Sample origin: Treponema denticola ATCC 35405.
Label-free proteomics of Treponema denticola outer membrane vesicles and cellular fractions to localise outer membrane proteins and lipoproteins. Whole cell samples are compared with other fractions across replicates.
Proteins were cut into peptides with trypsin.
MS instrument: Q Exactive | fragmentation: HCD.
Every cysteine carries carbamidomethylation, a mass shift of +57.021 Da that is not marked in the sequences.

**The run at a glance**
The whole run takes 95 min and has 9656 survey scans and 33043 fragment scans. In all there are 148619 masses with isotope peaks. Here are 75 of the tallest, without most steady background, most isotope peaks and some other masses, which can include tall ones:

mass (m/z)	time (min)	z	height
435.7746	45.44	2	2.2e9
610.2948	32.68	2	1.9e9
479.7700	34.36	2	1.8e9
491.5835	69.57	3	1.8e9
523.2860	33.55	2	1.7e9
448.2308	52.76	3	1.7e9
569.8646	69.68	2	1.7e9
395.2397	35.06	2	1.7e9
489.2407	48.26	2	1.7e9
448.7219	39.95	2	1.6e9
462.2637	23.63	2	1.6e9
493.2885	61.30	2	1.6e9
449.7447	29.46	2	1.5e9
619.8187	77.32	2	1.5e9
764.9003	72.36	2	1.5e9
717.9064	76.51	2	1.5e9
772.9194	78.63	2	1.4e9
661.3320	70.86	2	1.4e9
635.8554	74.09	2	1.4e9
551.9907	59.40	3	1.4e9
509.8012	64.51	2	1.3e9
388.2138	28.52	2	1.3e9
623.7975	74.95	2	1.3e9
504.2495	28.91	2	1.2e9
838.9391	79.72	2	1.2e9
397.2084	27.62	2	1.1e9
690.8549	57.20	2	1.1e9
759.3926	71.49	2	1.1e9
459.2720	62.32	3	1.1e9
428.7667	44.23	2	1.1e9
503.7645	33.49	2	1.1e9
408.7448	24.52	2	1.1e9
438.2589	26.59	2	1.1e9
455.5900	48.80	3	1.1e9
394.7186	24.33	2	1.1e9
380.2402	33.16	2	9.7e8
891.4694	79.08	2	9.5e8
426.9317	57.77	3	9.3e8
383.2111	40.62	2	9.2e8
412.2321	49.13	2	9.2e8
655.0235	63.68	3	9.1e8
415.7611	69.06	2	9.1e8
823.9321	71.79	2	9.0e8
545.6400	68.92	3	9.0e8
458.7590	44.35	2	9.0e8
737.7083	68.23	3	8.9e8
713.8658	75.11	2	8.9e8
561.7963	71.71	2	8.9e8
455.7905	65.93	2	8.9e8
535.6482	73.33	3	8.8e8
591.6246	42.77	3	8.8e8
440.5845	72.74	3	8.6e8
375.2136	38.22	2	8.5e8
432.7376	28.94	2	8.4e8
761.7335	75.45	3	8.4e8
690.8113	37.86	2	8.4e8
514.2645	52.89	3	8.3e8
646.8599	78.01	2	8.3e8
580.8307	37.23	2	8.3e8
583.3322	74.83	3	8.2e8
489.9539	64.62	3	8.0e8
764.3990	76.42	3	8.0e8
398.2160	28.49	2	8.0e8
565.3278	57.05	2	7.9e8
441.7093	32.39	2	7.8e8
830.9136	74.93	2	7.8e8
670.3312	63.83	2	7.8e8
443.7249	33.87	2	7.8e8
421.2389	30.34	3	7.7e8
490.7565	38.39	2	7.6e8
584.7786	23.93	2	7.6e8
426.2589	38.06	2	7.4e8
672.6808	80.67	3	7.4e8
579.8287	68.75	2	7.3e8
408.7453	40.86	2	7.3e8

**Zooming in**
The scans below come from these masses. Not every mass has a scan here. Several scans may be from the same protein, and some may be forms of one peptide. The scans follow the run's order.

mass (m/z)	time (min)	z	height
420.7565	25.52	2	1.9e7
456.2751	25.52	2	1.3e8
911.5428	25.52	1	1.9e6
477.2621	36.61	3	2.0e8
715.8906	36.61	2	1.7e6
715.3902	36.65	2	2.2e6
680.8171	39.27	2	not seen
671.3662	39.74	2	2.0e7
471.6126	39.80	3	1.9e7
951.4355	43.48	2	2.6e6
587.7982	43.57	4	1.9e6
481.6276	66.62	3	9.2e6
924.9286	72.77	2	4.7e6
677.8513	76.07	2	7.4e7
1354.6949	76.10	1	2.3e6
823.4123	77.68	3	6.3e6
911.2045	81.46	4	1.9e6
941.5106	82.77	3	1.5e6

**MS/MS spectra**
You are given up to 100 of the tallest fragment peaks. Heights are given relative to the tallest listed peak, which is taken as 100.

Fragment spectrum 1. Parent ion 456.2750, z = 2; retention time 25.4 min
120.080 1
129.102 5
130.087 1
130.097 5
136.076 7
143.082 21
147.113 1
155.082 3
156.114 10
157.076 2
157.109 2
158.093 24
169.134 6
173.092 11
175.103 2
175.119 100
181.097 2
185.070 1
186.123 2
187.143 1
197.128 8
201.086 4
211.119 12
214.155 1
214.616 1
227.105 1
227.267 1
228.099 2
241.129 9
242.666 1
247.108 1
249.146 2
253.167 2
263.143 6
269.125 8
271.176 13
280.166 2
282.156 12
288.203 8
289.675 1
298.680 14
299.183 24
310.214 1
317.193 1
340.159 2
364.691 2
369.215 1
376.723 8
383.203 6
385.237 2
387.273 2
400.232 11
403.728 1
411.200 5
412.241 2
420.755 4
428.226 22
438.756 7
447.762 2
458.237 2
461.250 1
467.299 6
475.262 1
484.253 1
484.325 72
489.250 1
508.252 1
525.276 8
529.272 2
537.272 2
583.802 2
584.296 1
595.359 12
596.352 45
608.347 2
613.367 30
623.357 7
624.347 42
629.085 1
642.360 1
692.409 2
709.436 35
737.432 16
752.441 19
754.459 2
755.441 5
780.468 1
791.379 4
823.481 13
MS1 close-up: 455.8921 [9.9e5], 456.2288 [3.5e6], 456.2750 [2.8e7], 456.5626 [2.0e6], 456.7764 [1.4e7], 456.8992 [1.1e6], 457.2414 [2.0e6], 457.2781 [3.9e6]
Assigned peaks:
- y1 +R, 175.119
- y2 +L, 288.203
- y3 +V, 387.273
- y4 +P, 484.325
- y4(2+), 242.666
- y5 +E, 613.367
- y6(2+) +R, 385.237
- y7(2+) +A, 420.755
- b2 +AA, 143.082
- b3 +R, 299.183
- b4 +E, 428.226
- b4(2+), 214.616
- b5 +P, 525.276
- b5(2+), 263.143
- b6 +V, 624.347
- b7 +L, 737.432
- b7(2+), 369.215
- y1-H2O, 157.109
- y1-NH3, 158.093
- y2-NH3, 271.176
- y4-NH3, 467.299
- y5-H2O, 595.359
- y6-NH3, 752.441
- y6-NH3(2+), 376.723
- y7-NH3, 823.481
- y7-NH3(2+), 412.241
- b3-NH3, 282.156
- b4-NH3, 411.200
- b5-NH3, 508.252
- a4, 400.232
- a6, 596.352
- a7, 709.436
- parent-NH3(2+), 447.762
- internal-PV-CO, 169.134
- internal-PV, 197.128
- internal-EP, 227.105
- internal-PVL, 310.214
- internal-REP, 383.203
Rank 1: AAREPVLR (0.99)
Protein: Probable glycine dehydrogenase (decarboxylating) subunit 2 (gcvPB, P62031)

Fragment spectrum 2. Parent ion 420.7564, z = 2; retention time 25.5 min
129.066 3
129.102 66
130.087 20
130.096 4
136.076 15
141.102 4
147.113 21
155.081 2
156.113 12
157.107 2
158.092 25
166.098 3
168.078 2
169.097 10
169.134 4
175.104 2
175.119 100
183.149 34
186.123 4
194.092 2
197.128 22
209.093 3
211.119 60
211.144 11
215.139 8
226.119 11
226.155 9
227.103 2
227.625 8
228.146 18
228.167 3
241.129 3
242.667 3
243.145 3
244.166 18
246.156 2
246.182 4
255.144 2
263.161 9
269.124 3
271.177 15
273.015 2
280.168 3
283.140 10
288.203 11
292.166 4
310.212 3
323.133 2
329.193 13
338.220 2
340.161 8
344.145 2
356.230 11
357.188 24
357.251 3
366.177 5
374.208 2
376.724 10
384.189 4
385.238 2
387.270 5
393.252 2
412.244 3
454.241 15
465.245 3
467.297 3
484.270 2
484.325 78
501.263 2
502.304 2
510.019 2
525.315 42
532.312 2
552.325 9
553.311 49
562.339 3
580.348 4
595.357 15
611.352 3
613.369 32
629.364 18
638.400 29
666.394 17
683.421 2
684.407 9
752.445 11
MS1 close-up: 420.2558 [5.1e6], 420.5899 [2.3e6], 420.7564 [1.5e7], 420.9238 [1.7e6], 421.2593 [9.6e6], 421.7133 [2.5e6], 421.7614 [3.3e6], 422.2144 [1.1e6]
Compared with scan 1, this peptide measures about 71.04 Da lighter. The two peak together, so the shorter may have broken off the longer in the ion source. The peaks in common include that scan's y1, y2, y3, y4, y4(2+), y5 and y6(2+). Moved by the same mass, divided by the ion's charge: scan 1's b3 to 228.146 (b2 here), b4 to 357.188 (b3 here), b5 to 454.241 (b4 here), b5(2+) to 227.625 (b4(2+) here), b6 to 553.311 (b5 here).
Assigned peaks:
- y1 +R, 175.119
- y2 +L, 288.203
- y3 +V, 387.270
- y4 +P, 484.325
- y4(2+), 242.667
- y5 +E, 613.369
- y6(2+) +R, 385.238
- b2 +AR, 228.146
- b3 +E, 357.188
- b4 +P, 454.241
- b4(2+), 227.625
- b5 +V, 553.311
- b6 +L, 666.394
- y1-H2O, 157.107
- y1-NH3, 158.092
- y2-NH3, 271.177
- y4-NH3, 467.297
- y5-H2O, 595.357
- y6-NH3, 752.445
- y6-NH3(2+), 376.724
- b2-NH3, 211.119
- b3-NH3, 340.161
- a3, 329.193
- a5, 525.315
- a6, 638.400
- parent-NH3(2+), 412.244
- internal-PV-CO, 169.134
- internal-PV, 197.128
- internal-EP-H2O, 209.093
- internal-EP, 227.103
- internal-PVL, 310.212
Rank 1: AREPVLR (0.99)
Protein: Probable glycine dehydrogenase (decarboxylating) subunit 2 (gcvPB, P62031)

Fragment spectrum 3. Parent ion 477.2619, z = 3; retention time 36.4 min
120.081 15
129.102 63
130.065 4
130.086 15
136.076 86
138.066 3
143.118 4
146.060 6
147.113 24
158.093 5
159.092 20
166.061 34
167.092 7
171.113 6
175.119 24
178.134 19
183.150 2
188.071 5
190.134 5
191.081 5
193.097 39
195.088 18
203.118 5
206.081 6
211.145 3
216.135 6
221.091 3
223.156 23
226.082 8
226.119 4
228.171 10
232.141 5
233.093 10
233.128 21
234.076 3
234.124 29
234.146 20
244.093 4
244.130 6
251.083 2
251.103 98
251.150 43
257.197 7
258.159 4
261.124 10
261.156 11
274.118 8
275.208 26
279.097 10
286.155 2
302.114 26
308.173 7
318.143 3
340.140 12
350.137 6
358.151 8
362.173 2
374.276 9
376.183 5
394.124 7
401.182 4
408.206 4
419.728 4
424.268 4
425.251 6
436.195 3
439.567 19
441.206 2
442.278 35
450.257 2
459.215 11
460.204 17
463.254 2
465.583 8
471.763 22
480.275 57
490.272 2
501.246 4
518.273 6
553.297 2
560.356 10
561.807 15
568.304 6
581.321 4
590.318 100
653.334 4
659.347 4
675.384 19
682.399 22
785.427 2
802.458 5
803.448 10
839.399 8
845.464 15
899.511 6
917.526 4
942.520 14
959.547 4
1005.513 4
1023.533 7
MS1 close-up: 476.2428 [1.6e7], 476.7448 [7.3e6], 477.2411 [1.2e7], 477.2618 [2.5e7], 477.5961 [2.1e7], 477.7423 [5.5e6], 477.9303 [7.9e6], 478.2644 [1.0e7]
Assigned peaks:
- y1 +R, 175.119
- y2 +G, 232.141
- y4 +PI, 442.278
- y8, 959.547
- y8(2+), 480.275
- y9(2+) +Y, 561.807
- y10(2+) +G, 590.318
- y11(3+) +H, 439.567
- b2 +LH, 251.150
- b3 +G, 308.173
- y1-NH3, 158.093
- y4-H2O, 424.268
- y4-NH3, 425.251
- y6-NH3, 682.399
- y7-NH3, 845.464
- y8-NH3, 942.520
- y8-NH3(2+), 471.763
- y9-NH3(2+), 553.297
- a2, 223.156
- internal-GYP, 318.143
- internal-HGY, 358.151
- internal-PYT, 362.173
- internal-PYTR, 518.273
- immonium Y, 136.076
Rank 1: LHGYPYTRPIGR (0.99)
Protein: Probable glycine dehydrogenase (decarboxylating) subunit 2 (gcvPB, P62031)

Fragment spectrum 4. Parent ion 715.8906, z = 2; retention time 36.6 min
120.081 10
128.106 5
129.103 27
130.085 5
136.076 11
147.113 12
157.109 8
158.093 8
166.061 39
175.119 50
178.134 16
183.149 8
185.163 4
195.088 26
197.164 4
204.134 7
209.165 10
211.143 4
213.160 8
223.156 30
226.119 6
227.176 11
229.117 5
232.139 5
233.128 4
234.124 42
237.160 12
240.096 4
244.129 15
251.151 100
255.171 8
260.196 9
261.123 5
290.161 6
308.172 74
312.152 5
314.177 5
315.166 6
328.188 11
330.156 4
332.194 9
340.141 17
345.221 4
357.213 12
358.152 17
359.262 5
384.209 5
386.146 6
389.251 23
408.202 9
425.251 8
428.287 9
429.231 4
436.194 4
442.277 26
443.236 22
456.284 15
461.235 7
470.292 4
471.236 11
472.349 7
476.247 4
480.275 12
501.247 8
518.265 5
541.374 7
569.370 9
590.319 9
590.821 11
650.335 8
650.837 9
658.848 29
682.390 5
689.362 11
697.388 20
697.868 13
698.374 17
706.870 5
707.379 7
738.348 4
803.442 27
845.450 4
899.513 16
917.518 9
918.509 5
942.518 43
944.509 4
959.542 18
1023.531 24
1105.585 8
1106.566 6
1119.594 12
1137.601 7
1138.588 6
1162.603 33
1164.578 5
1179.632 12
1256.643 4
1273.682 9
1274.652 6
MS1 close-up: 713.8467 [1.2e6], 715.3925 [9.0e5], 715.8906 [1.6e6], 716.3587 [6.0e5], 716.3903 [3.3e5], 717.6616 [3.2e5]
Assigned peaks:
- y1 +R, 175.119
- y2 +G, 232.139
- y3 +I, 345.221
- y4 +P, 442.277
- y8, 959.542
- y8(2+), 480.275
- y10 +GY, 1179.632
- y10(2+), 590.319
- y11(2+) +H, 658.848
- b2 +LH, 251.151
- b3 +G, 308.172
- b4 +Y, 471.236
- y1-H2O, 157.109
- y1-NH3, 158.093
- y4-NH3, 425.251
- y8-NH3, 942.518
- y9-NH3, 1105.585
- y10-NH3, 1162.603
- y11-NH3(2+), 650.335
- b3-H2O, 290.161
- b10-H2O(2+), 590.821
- a2, 223.156
- parent-NH3(2+), 706.870
- internal-PI-CO, 183.149
- internal-HG, 195.088
- internal-PI, 211.143
- internal-YP-CO, 233.128
- internal-YP, 261.123
- internal-HGY, 358.152
- immonium Y, 136.076
- y11-NH3(2+) iso1, 650.837
Rank 1: LHGYPYTRPIGR isolated at M+1 (0.99)
Protein: Probable glycine dehydrogenase (decarboxylating) subunit 2 (gcvPB, P62031)

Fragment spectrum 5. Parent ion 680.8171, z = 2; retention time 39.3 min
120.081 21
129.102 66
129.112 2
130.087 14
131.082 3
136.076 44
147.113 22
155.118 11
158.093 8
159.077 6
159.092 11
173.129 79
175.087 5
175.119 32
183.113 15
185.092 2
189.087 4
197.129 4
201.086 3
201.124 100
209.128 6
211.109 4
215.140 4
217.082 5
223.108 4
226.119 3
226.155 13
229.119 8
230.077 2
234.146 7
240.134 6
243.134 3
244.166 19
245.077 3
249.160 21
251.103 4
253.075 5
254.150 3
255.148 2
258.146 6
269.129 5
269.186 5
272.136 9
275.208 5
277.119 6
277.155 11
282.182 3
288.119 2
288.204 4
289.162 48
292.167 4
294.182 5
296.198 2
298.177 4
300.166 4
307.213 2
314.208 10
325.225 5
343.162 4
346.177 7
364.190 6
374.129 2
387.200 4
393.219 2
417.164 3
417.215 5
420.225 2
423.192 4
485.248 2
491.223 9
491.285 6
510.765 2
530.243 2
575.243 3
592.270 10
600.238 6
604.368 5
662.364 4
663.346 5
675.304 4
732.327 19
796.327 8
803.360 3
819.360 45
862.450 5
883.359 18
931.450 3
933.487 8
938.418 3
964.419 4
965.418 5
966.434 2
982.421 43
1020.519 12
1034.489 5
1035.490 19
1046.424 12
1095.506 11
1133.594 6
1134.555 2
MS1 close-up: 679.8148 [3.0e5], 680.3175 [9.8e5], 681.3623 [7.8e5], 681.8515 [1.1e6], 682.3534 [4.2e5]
Assigned peaks: none made
Rank 1: unknown
Part of the spectrum fits: EVLSAEELSEKK (2+, m/z 681.36): y1 147.113, b2 229.119, y2 275.208, y4 491.285, y5 604.368, y7 862.450, y8 933.487, y9 1020.519

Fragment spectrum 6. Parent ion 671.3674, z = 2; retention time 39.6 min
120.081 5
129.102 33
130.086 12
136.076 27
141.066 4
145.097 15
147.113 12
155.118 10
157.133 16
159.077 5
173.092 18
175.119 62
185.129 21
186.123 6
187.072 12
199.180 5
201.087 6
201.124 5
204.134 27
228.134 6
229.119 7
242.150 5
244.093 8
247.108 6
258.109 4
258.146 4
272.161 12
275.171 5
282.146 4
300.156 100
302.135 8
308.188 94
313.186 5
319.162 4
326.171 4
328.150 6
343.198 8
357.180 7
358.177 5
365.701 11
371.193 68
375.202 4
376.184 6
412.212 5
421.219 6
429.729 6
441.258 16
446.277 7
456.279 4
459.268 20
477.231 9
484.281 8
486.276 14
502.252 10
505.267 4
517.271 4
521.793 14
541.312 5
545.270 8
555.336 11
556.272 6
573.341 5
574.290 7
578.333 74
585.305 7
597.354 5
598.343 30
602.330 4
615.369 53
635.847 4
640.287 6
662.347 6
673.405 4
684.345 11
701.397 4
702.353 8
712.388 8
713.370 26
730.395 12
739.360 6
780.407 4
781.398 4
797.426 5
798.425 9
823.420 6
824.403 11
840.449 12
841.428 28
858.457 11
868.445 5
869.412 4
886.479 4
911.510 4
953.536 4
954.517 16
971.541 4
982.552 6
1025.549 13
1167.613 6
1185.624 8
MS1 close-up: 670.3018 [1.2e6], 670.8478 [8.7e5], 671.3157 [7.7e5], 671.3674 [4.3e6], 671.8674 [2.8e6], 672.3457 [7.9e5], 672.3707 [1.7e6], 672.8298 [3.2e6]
Assigned peaks: none made
Rank 1: none found

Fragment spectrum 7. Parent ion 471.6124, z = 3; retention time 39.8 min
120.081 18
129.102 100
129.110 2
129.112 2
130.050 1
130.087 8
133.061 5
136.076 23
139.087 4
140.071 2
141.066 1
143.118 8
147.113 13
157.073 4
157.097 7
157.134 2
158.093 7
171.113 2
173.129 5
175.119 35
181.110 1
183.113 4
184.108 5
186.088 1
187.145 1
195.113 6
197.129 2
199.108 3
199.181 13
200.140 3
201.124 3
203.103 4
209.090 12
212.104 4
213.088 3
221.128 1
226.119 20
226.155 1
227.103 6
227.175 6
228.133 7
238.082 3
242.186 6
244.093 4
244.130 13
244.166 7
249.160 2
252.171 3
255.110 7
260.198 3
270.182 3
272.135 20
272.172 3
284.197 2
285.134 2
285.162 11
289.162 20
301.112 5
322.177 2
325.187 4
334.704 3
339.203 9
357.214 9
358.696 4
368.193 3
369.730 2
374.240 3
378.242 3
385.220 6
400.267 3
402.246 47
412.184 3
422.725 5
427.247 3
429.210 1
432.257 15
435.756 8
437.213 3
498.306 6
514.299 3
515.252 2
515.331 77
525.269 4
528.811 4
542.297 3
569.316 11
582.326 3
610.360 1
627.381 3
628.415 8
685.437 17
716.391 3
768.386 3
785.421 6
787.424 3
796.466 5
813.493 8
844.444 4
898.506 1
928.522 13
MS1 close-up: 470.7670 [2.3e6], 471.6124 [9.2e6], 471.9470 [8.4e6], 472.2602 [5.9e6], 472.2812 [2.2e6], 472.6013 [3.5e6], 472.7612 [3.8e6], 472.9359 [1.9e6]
Assigned peaks:
- y1 +R, 175.119
- y2 +N, 289.162
- y3 +I, 402.246
- y4 +L, 515.331
- y5 +I, 628.415
- y6 +G, 685.437
- y7 +Q, 813.493
- y8 +D, 928.522
- y9(2+) +K, 528.811
- b2 +DK, 244.130
- b3 +L, 357.214
- b7, 785.421
- b8 +I, 898.506
- y1-NH3, 158.093
- y2-NH3, 272.135
- y3-NH3, 385.220
- y4-NH3, 498.306
- y7-NH3, 796.466
- b2-H2O, 226.119
- b2-NH3, 227.103
- b3-H2O, 339.203
- b5-H2O, 582.326
- b7-NH3, 768.386
- internal-GI-CO, 143.118
- internal-GI, 171.113
- internal-QG, 186.088
- internal-IL-CO, 199.181
- internal-IN-CO, 200.140
- internal-IL, 227.175
- internal-IN, 228.133
- internal-KL, 242.186
- internal-DQ, 244.093
- internal-GIL, 284.197
- internal-KDQG, 429.210
- immonium R, 129.112
Rank 1: DKLKDQGILINR (0.98)
Protein: Uncharacterized protein (TDE_1478, Q73MN0)

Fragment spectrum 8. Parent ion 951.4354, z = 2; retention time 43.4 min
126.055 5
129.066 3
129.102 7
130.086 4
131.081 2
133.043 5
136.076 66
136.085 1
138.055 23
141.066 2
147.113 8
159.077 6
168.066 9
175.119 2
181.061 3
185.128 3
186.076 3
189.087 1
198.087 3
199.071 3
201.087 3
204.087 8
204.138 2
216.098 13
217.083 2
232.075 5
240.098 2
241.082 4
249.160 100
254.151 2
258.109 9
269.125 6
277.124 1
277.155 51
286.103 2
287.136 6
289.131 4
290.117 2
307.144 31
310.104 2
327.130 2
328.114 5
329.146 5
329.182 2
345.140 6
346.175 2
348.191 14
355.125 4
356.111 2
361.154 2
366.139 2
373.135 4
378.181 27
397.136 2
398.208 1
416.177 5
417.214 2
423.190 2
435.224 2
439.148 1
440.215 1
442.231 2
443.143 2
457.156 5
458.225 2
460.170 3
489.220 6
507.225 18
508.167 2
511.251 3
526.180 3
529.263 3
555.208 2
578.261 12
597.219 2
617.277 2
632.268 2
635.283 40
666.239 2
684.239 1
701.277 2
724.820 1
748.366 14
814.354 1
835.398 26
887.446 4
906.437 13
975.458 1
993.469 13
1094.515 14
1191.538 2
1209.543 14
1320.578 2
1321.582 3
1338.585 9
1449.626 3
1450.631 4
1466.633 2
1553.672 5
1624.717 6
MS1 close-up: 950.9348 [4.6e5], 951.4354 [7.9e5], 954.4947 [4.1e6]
Assigned peaks:
- y1 +K, 147.113
- y2 +C, 307.144
- y3 +A, 378.181
- y4 +E, 507.225
- y5 +A, 578.261
- y6 +G, 635.283
- y7 +L, 748.366
- y8 +S, 835.398
- y9 +A, 906.437
- y10 +S, 993.469
- y11 +T, 1094.515
- y12 +D, 1209.543
- y13 +E, 1338.585
- y14 +Q, 1466.633
- y15 +S, 1553.672
- y16 +A, 1624.717
- b2 +YI, 277.155
- b3 +A, 348.191
- b4 +S, 435.224
- y1-H2O, 129.102
- y1-NH3, 130.086
- y2-H2O, 289.131
- y2-NH3, 290.117
- y3-NH3, 361.154
- y6-H2O, 617.277
- y10-H2O, 975.458
- y12-H2O, 1191.538
- y13-H2O, 1320.578
- y14-NH3, 1449.626
- y14-H2O(2+), 724.820
- b4-H2O, 417.214
- a2, 249.160
- internal-GA, 129.066
- internal-AS-CO, 131.081
- internal-AS-H2O, 141.066
- internal-AS, 159.077
- internal-IA, 185.128
- internal-TS, 189.087
- internal-SQ-H2O, 198.087
- internal-DT-H2O, 199.071
- internal-AE, 201.087
- internal-SQ, 216.098
- internal-DT, 217.083
- internal-AC, 232.075
- internal-QE-H2O, 240.098
- internal-QE, 258.109
- internal-ASQ-H2O, 269.125
- internal-ASQ, 287.136
- internal-SQE-H2O, 327.130
- internal-GAEA, 329.146
- internal-ASLG, 329.182
- internal-SQE, 345.140
- internal-QED-H2O, 355.125
- internal-QED, 373.135
- internal-ASQE, 416.177
- internal-SQED, 460.170
- immonium C(cam), 133.043
- immonium Y, 136.076
- y13-H2O iso1, 1321.582
- y14-NH3 iso1, 1450.631
Rank 1: YIASQEDTSASLGAEACK isolated at M+1 (0.99)
Protein: Beta-ketoacyl-[acyl-carrier-protein] synthase III (fabH, Q73Q42)

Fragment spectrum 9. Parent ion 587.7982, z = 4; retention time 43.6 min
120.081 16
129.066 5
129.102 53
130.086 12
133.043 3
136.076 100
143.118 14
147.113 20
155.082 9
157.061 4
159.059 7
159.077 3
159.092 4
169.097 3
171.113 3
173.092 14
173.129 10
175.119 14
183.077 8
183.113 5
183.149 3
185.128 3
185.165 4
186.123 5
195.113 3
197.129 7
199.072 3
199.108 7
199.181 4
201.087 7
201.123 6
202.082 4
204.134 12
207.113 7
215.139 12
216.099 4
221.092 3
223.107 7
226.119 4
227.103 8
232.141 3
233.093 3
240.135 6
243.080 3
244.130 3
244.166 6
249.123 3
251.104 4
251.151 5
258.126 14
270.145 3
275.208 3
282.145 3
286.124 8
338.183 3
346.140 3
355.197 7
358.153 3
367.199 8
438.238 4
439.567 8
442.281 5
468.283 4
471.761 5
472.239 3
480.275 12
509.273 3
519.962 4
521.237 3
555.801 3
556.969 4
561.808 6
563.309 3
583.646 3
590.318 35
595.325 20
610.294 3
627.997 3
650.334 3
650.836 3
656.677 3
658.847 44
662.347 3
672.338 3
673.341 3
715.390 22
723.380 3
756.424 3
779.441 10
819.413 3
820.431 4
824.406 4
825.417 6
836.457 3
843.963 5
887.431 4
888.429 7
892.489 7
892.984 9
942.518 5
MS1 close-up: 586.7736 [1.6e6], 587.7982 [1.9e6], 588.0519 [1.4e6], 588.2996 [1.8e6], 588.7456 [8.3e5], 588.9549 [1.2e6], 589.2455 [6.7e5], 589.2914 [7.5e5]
Against scan 3, the neutral mass is about 918.40 Da heavier. Recurring here: scan 3's y1, y2, y4, y8(2+), y9(2+), y10(2+) and y11(3+).
Assigned peaks:
- y1 +R, 175.119
- y2 +G, 232.141
- y4 +PI, 442.281
- y8(2+), 480.275
- y9(2+) +Y, 561.808
- y10(2+) +G, 590.318
- y11(2+) +H, 658.847
- y11(3+), 439.567
- y12(2+) +L, 715.390
- y13(2+) +K, 779.441
- y13(3+), 519.962
- y14(2+) +E, 843.963
- y15(2+) +P, 892.489
- y15(3+), 595.325
- y17(3+) +SN, 662.347
- b2 +EA, 201.087
- y8-NH3, 942.518
- y8-NH3(2+), 471.761
- y11-NH3(2+), 650.334
- b2-H2O, 183.077
- b3-H2O, 346.140
- a2, 173.092
- internal-IG-CO, 143.118
- internal-IG, 171.113
- internal-PE-CO, 199.108
- internal-SN, 202.082
- internal-GY, 221.092
- internal-YS-CO, 223.107
- internal-PE, 227.103
- internal-YS-H2O, 233.093
- internal-YS, 251.104
- internal-LH, 251.151
- internal-PEK, 355.197
- internal-HGY, 358.153
- internal-PEKL, 468.283
- immonium Y, 136.076
- y11-NH3(2+) iso1, 650.836
- y15(2+) iso1, 892.984
Rank 1: EAYSNPEKLHGYPYTRPIGR (0.99)
Protein: Probable glycine dehydrogenase (decarboxylating) subunit 2 (gcvPB, P62031)

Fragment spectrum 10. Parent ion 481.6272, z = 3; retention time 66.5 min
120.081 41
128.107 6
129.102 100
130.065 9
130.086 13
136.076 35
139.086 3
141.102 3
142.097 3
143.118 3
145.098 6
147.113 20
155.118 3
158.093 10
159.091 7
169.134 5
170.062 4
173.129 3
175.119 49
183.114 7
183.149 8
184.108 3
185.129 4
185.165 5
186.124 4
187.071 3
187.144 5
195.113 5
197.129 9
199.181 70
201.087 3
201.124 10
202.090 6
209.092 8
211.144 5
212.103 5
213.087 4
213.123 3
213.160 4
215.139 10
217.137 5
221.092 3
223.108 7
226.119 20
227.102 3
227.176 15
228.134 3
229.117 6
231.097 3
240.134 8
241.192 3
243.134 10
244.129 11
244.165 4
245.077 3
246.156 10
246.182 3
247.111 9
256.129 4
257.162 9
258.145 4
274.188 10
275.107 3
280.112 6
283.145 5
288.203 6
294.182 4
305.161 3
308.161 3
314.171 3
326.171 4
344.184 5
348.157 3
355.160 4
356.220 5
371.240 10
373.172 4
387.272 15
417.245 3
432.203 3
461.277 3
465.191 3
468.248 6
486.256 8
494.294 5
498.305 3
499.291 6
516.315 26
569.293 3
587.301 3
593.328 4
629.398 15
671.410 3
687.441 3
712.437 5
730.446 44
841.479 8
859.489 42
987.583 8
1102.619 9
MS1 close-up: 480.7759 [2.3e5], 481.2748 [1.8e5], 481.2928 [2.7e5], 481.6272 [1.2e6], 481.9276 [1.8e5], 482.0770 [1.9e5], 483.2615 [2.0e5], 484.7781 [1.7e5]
Assigned peaks:
- y1 +R, 175.119
- y2 +V, 274.188
- y3 +I, 387.272
- y4 +E, 516.315
- y5 +I, 629.398
- y6 +T, 730.446
- y7 +E, 859.489
- y8 +K, 987.583
- y8(2+), 494.294
- y9 +D, 1102.619
- b2 +LI, 227.176
- y1-NH3, 158.093
- y2-NH3, 257.162
- y4-H2O, 498.305
- y4-NH3, 499.291
- y7-H2O, 841.479
- a2, 199.181
- internal-ETI-H2O, 326.171
- internal-ETI, 344.184
- internal-DKE-H2O, 355.160
- internal-IEI, 356.220
- internal-DKE, 373.172
- internal-LDKE, 486.256
Rank 1: LILDKETIEIVR isolated at M+1 (0.99)
Protein: Uncharacterized protein (TDE_1478, Q73MN0)

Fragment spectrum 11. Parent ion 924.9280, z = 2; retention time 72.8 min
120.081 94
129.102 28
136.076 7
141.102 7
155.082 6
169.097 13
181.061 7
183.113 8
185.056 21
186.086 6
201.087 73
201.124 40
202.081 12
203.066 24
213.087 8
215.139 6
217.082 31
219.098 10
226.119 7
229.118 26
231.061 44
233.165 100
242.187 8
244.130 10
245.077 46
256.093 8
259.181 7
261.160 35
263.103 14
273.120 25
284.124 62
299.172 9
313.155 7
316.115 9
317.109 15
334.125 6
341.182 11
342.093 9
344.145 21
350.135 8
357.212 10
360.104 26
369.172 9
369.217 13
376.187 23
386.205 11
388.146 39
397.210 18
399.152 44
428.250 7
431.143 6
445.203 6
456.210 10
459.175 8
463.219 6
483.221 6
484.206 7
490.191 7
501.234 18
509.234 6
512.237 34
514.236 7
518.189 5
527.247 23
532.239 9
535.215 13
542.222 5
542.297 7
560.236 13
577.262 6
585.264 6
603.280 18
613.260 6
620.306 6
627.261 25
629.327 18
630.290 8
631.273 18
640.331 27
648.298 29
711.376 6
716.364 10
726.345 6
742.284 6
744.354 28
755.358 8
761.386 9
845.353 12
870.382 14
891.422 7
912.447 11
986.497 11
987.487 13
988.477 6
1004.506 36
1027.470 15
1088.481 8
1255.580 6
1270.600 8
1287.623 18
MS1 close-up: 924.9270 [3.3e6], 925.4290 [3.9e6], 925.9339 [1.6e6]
Assigned peaks:
- y2 +EA, 219.098
- y3 +D, 334.125
- y8, 845.353
- y10 +KD, 1088.481
- b2 +LF, 261.160
- b3 +D, 376.187
- b4 +S, 463.219
- b5 +N, 577.262
- b6 +A, 648.298
- b7 +L, 761.386
- b9 +KD, 1004.506
- b12 +PAD, 1287.623
- y2-H2O, 201.087
- y3-H2O, 316.115
- y4-H2O, 431.143
- y12-NH3, 1255.580
- b5-NH3, 560.236
- b6-H2O, 630.290
- b6-NH3, 631.273
- b7-NH3, 744.354
- b9-H2O, 986.497
- b9-NH3, 987.487
- b12-NH3, 1270.600
- a2, 233.165
- a6, 620.306
- internal-SNA, 273.120
- internal-DPA, 284.124
- internal-NAL, 299.172
- internal-DSN, 317.109
- internal-KDP, 341.182
- internal-DDE-H2O, 342.093
- internal-DID, 344.145
- internal-FDS, 350.135
- internal-LKD, 357.212
- internal-DDE, 360.104
- internal-SNAL, 386.205
- internal-DSNA, 388.146
- internal-PADI, 397.210
- internal-DPAD, 399.152
- internal-ALKD, 428.250
- internal-DIDD, 459.175
- internal-PADID, 512.237
- internal-PADIDD, 627.261
- immonium F, 120.081
Rank 1: LFDSNALKDPADIDDEA (0.99)
Protein: Uncharacterized protein (TDE_1478, Q73MN0)

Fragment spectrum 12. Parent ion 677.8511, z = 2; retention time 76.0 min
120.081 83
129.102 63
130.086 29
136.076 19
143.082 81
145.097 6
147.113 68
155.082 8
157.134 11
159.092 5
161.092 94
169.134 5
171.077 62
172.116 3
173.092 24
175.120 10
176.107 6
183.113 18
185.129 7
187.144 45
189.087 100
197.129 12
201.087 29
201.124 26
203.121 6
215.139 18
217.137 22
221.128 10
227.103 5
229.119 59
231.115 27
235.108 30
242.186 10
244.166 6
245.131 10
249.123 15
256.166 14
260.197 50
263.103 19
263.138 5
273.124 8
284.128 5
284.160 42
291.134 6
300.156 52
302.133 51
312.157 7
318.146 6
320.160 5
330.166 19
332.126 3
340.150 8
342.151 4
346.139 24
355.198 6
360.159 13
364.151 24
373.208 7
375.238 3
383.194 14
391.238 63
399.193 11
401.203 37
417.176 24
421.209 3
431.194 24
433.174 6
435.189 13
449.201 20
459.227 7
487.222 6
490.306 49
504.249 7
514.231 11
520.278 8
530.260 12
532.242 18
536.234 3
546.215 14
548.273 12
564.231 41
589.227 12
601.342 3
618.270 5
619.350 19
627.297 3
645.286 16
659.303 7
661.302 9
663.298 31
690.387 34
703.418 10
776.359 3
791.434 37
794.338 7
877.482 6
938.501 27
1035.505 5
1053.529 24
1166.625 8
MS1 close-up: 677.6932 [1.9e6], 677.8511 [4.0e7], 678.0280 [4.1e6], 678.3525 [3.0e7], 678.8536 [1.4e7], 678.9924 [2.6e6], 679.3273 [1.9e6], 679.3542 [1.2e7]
Assigned peaks:
- y1 +K, 147.113
- y2 +I, 260.197
- y3 +M, 391.238
- y4 +V, 490.306
- y5 +E, 619.350
- y6 +A, 690.387
- y7 +T, 791.434
- y8 +F, 938.501
- y9 +D, 1053.529
- b2 +ST, 189.087
- y1-H2O, 129.102
- y1-NH3, 130.086
- y2-H2O, 242.186
- y5-H2O, 601.342
- b2-H2O, 171.077
- b3-H2O, 284.160
- a2, 161.092
- internal-AEV, 300.156
- internal-TAE, 302.133
- internal-TLD-H2O, 312.157
- internal-FTA, 320.160
- internal-TLD, 330.166
- internal-EVM-H2O, 342.151
- internal-DFT-H2O, 346.139
- internal-EVM, 360.159
- internal-DFT, 364.151
- internal-TAEV, 401.203
- internal-AEVM, 431.194
- internal-DFTA, 435.189
- internal-FTAE, 449.201
- immonium F, 120.081
Rank 1: STLDFTAEVMIK (0.99)
Protein: Probable glycine dehydrogenase (decarboxylating) subunit 2 (gcvPB, P62031)

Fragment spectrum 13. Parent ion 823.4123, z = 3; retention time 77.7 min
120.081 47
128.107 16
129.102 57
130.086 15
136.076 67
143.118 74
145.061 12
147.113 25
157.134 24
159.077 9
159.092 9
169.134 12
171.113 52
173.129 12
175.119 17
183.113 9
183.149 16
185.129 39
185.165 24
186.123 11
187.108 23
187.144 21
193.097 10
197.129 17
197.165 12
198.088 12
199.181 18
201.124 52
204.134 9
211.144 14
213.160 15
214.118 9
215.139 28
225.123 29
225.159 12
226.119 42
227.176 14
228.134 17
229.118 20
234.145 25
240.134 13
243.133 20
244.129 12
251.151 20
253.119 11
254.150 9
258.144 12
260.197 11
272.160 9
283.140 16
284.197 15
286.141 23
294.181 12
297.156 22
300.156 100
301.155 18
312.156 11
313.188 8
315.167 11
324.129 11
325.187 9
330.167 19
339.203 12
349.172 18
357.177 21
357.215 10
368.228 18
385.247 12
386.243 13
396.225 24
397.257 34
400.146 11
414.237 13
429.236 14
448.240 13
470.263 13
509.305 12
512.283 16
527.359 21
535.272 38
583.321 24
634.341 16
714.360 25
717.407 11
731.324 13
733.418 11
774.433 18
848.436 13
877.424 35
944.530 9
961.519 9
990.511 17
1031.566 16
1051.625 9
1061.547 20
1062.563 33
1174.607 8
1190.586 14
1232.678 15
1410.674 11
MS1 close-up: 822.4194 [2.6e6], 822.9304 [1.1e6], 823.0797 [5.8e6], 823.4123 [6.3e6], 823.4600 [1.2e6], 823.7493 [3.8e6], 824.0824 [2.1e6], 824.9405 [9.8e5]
Assigned peaks:
- y1 +K, 147.113
- y2 +L, 260.197
- y3 +H, 397.257
- y4 +D, 512.283
- y5 +A, 583.321
- y6 +M, 714.360
- y7 +Y, 877.424
- y8 +L, 990.511
- y9 +A, 1061.547
- y10 +E, 1190.586
- y12 +GY, 1410.674
- b2 +GI, 171.113
- b3 +G, 228.134
- b4 +S, 315.167
- b5 +V, 414.237
- y1-H2O, 129.102
- y1-NH3, 130.086
- y6-NH3(2+), 349.172
- b4-H2O, 297.156
- b5-H2O, 396.225
- b6-H2O, 509.305
- a2, 143.118
- a5, 386.243
- internal-GSV-H2O, 226.119
- internal-IGS-H2O, 240.134
- internal-GSV, 244.129
- internal-IGS, 258.144
- internal-ILG, 284.197
- internal-ADH, 324.129
- internal-IGSV, 357.215
- immonium Y, 136.076
Rank 1: GIGSVILGSDGTGYEALYMADHLK isolated at M+1 (0.99)
Protein: Beta-ketoacyl-[acyl-carrier-protein] synthase III (fabH, Q73Q42)

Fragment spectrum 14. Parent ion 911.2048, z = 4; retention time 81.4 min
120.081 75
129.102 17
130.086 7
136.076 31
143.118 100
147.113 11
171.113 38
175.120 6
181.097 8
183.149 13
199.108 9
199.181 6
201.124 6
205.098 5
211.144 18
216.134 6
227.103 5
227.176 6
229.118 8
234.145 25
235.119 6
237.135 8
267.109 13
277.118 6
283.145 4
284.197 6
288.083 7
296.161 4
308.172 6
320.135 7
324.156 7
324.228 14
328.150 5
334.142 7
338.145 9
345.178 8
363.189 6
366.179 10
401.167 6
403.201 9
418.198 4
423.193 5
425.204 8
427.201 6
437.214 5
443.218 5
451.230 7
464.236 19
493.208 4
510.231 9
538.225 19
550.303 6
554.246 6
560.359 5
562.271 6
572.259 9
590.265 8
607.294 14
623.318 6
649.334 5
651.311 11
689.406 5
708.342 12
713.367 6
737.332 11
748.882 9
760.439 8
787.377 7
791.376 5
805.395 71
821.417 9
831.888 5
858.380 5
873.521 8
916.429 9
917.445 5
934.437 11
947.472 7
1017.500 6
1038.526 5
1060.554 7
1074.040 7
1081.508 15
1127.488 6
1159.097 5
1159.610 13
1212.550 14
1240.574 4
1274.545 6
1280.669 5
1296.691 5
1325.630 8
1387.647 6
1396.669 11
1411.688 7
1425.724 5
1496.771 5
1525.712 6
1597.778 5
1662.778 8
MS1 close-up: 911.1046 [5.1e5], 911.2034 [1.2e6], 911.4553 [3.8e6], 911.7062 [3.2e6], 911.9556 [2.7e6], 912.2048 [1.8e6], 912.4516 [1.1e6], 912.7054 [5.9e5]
Assigned peaks:
- y1 +K, 147.113
- y2 +S, 234.145
- y3 +E, 363.189
- y4 +T, 464.236
- y5 +E[+14.0157], 607.294
- y6 +T, 708.342
- y7 +P, 805.395
- y7(2+), 403.201
- y8 +E, 934.437
- y9 +F, 1081.508
- y10 +M, 1212.550
- y11 +L, 1325.630
- y12 +A, 1396.669
- y13 +E, 1525.712
- y14 +H, 1662.778
- y14(2+), 831.888
- b2 +GL, 171.113
- b3 +I, 284.197
- b8, 821.417
- b21(2+), 1159.097
- y1-H2O, 129.102
- y1-NH3, 130.086
- y2-H2O, 216.134
- y3-H2O, 345.178
- y5-NH3, 590.265
- y7-H2O, 787.377
- y8-H2O, 916.429
- a2, 143.118
- internal-PT-H2O, 181.097
- internal-PL-CO, 183.149
- internal-PT, 199.108
- internal-LI-CO, 199.181
- internal-ID-CO, 201.124
- internal-PL, 211.144
- internal-EP, 227.103
- internal-LI, 227.176
- internal-ID, 229.118
- internal-HP, 235.119
- internal-VH, 237.135
- internal-HE, 267.109
- internal-FE, 277.118
- internal-DDG, 288.083
- internal-PPT, 296.161
- internal-GIH, 308.172
- internal-HEA-H2O, 320.135
- internal-PLI, 324.228
- internal-EPT, 328.150
- internal-HEA, 338.145
- internal-VHE, 366.179
- internal-IDDG, 401.167
- internal-PPTM, 427.201
- internal-VHEA, 437.214
- internal-HEAL, 451.230
- internal-PLIVH, 560.359
- internal-PTE[+14.0157]TE, 572.259
- internal-PPTMYF, 737.332
- immonium F, 120.081
- immonium Y, 136.076
Rank 1: GLIDDGIHPPTMYFPLIVHEALMFEPTE[+14.0157]TESK (0.90)
Protein: Probable glycine dehydrogenase (decarboxylating) subunit 2 (gcvPB, P62031)

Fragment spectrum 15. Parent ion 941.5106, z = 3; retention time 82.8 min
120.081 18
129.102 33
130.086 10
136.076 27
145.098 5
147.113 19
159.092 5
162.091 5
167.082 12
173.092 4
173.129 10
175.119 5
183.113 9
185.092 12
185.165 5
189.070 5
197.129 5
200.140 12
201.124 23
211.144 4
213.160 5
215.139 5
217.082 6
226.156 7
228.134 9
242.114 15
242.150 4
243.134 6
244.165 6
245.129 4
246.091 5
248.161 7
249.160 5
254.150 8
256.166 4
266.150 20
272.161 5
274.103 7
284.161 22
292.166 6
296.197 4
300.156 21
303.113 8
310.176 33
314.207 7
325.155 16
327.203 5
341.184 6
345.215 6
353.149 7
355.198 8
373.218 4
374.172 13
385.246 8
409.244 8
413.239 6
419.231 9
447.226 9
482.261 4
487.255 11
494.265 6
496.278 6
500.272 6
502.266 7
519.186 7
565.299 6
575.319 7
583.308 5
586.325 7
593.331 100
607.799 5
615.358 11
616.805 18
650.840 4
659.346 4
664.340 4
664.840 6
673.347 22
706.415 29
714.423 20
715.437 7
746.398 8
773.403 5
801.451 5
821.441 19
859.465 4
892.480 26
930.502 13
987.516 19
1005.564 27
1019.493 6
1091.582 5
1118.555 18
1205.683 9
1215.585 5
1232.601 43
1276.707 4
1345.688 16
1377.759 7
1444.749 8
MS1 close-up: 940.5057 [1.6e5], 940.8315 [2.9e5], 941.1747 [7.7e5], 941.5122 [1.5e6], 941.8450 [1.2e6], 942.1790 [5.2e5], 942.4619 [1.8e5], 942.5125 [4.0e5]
Assigned peaks:
- y1 +K, 147.113
- y2 +Y, 310.176
- y3 +V, 409.244
- y4 +S, 496.278
- y5 +P, 593.331
- y6 +I, 706.415
- y7 +D, 821.441
- y8 +A, 892.480
- y9 +L, 1005.564
- y11 +SI, 1205.683
- y12 +A, 1276.707
- y13 +T, 1377.759
- b2 +KP, 226.156
- b4 +FE, 502.266
- b5 +I, 615.358
- b6 +V, 714.423
- b7 +S, 801.451
- b8 +E, 930.502
- b9 +G, 987.516
- b9(2+), 494.265
- b10 +M, 1118.555
- b11 +N, 1232.601
- b11(2+), 616.805
- b12 +I, 1345.688
- b12(2+), 673.347
- b13 +V, 1444.749
- b14(2+) +T, 773.403
- y1-H2O, 129.102
- y1-NH3, 130.086
- y2-H2O, 292.166
- y5-H2O, 575.319
- b11-NH3, 1215.585
- b11-H2O(2+), 607.799
- b12-H2O(2+), 664.340
- b12-NH3(2+), 664.840
- internal-TA-CO, 145.098
- internal-PS-H2O, 167.082
- internal-TA, 173.092
- internal-VT-CO, 173.129
- internal-VT-H2O, 183.113
- internal-PS, 185.092
- internal-IV-CO, 185.165
- internal-GM, 189.070
- internal-NI-CO, 200.140
- internal-VT, 201.124
- internal-IP, 211.144
- internal-IV, 213.160
- internal-EI-CO, 215.139
- internal-SE, 217.082
- internal-NI, 228.134
- internal-EI, 243.134
- internal-PF, 245.129
- internal-MN, 246.091
- internal-VTA-H2O, 254.150
- internal-PSV-H2O, 266.150
- internal-VTA, 272.161
- internal-SEG, 274.103
- internal-PSV, 284.161
- internal-IVT-H2O, 296.197
- internal-LAD, 300.156
- internal-GMN, 303.113
- internal-IVT, 314.207
- internal-NIV, 327.203
- internal-PFE, 374.172
- internal-IVTA, 385.246
- internal-ILAD, 413.239
- internal-PSVY, 447.226
- internal-PFEI, 487.255
- internal-PFEIV, 586.325
- immonium F, 120.081
- immonium Y, 136.076
Rank 1: KPFEIVSEGMNIVTASILADIPSVYK isolated at M+1 (0.99)
Protein: Uncharacterized protein (TDE_1478, Q73MN0)

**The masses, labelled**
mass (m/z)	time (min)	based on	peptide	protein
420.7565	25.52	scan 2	AREPVLR	gcvPB
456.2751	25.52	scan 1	AAREPVLR	gcvPB
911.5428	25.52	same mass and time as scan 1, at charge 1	AAREPVLR	gcvPB
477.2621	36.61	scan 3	LHGYPYTRPIGR	gcvPB
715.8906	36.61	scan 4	LHGYPYTRPIGR isolated at M+1	gcvPB
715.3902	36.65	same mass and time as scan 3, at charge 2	LHGYPYTRPIGR	gcvPB
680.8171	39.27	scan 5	unknown	-
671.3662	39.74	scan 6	unknown	-
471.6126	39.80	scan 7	DKLKDQGILINR	Uncharacterized protein (Q73MN0)
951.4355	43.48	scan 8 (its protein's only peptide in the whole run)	YIASQEDTSASLGAEACK isolated at M+1	fabH (rests on one peptide)
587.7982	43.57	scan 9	EAYSNPEKLHGYPYTRPIGR	gcvPB
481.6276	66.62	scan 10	LILDKETIEIVR isolated at M+1	Uncharacterized protein (Q73MN0)
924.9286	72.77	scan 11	LFDSNALKDPADIDDEA	Uncharacterized protein (Q73MN0)
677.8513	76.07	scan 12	STLDFTAEVMIK	gcvPB
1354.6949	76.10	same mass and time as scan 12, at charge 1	STLDFTAEVMIK	gcvPB
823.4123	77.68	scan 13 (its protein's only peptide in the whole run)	GIGSVILGSDGTGYEALYMADHLK isolated at M+1	fabH (rests on one peptide)
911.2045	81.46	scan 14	GLIDDGIHPPTMYFPLIVHEALMFEPTE[+14.0157]TESK	gcvPB
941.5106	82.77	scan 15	KPFEIVSEGMNIVTASILADIPSVYK isolated at M+1	Uncharacterized protein (Q73MN0)

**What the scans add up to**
- Scans 1, 2, 3, 4, 9, 12 and 14: 6 peptides of Probable glycine dehydrogenase (decarboxylating) subunit 2 (gcvPB, P62031). These scans cover residues 395-438, 442-461 and 467-474 of its 482 residues.
- Scans 7, 10, 11 and 15: 4 peptides of Uncharacterized protein (TDE_1478, Q73MN0). These scans cover residues 29-54, 87-98, 136-147 and 164-180 of its 180 residues.
- Scans 8 and 13: 2 peptides of Beta-ketoacyl-[acyl-carrier-protein] synthase III (fabH, Q73Q42). These scans cover residues 43-60 and 177-200 of its 311 residues.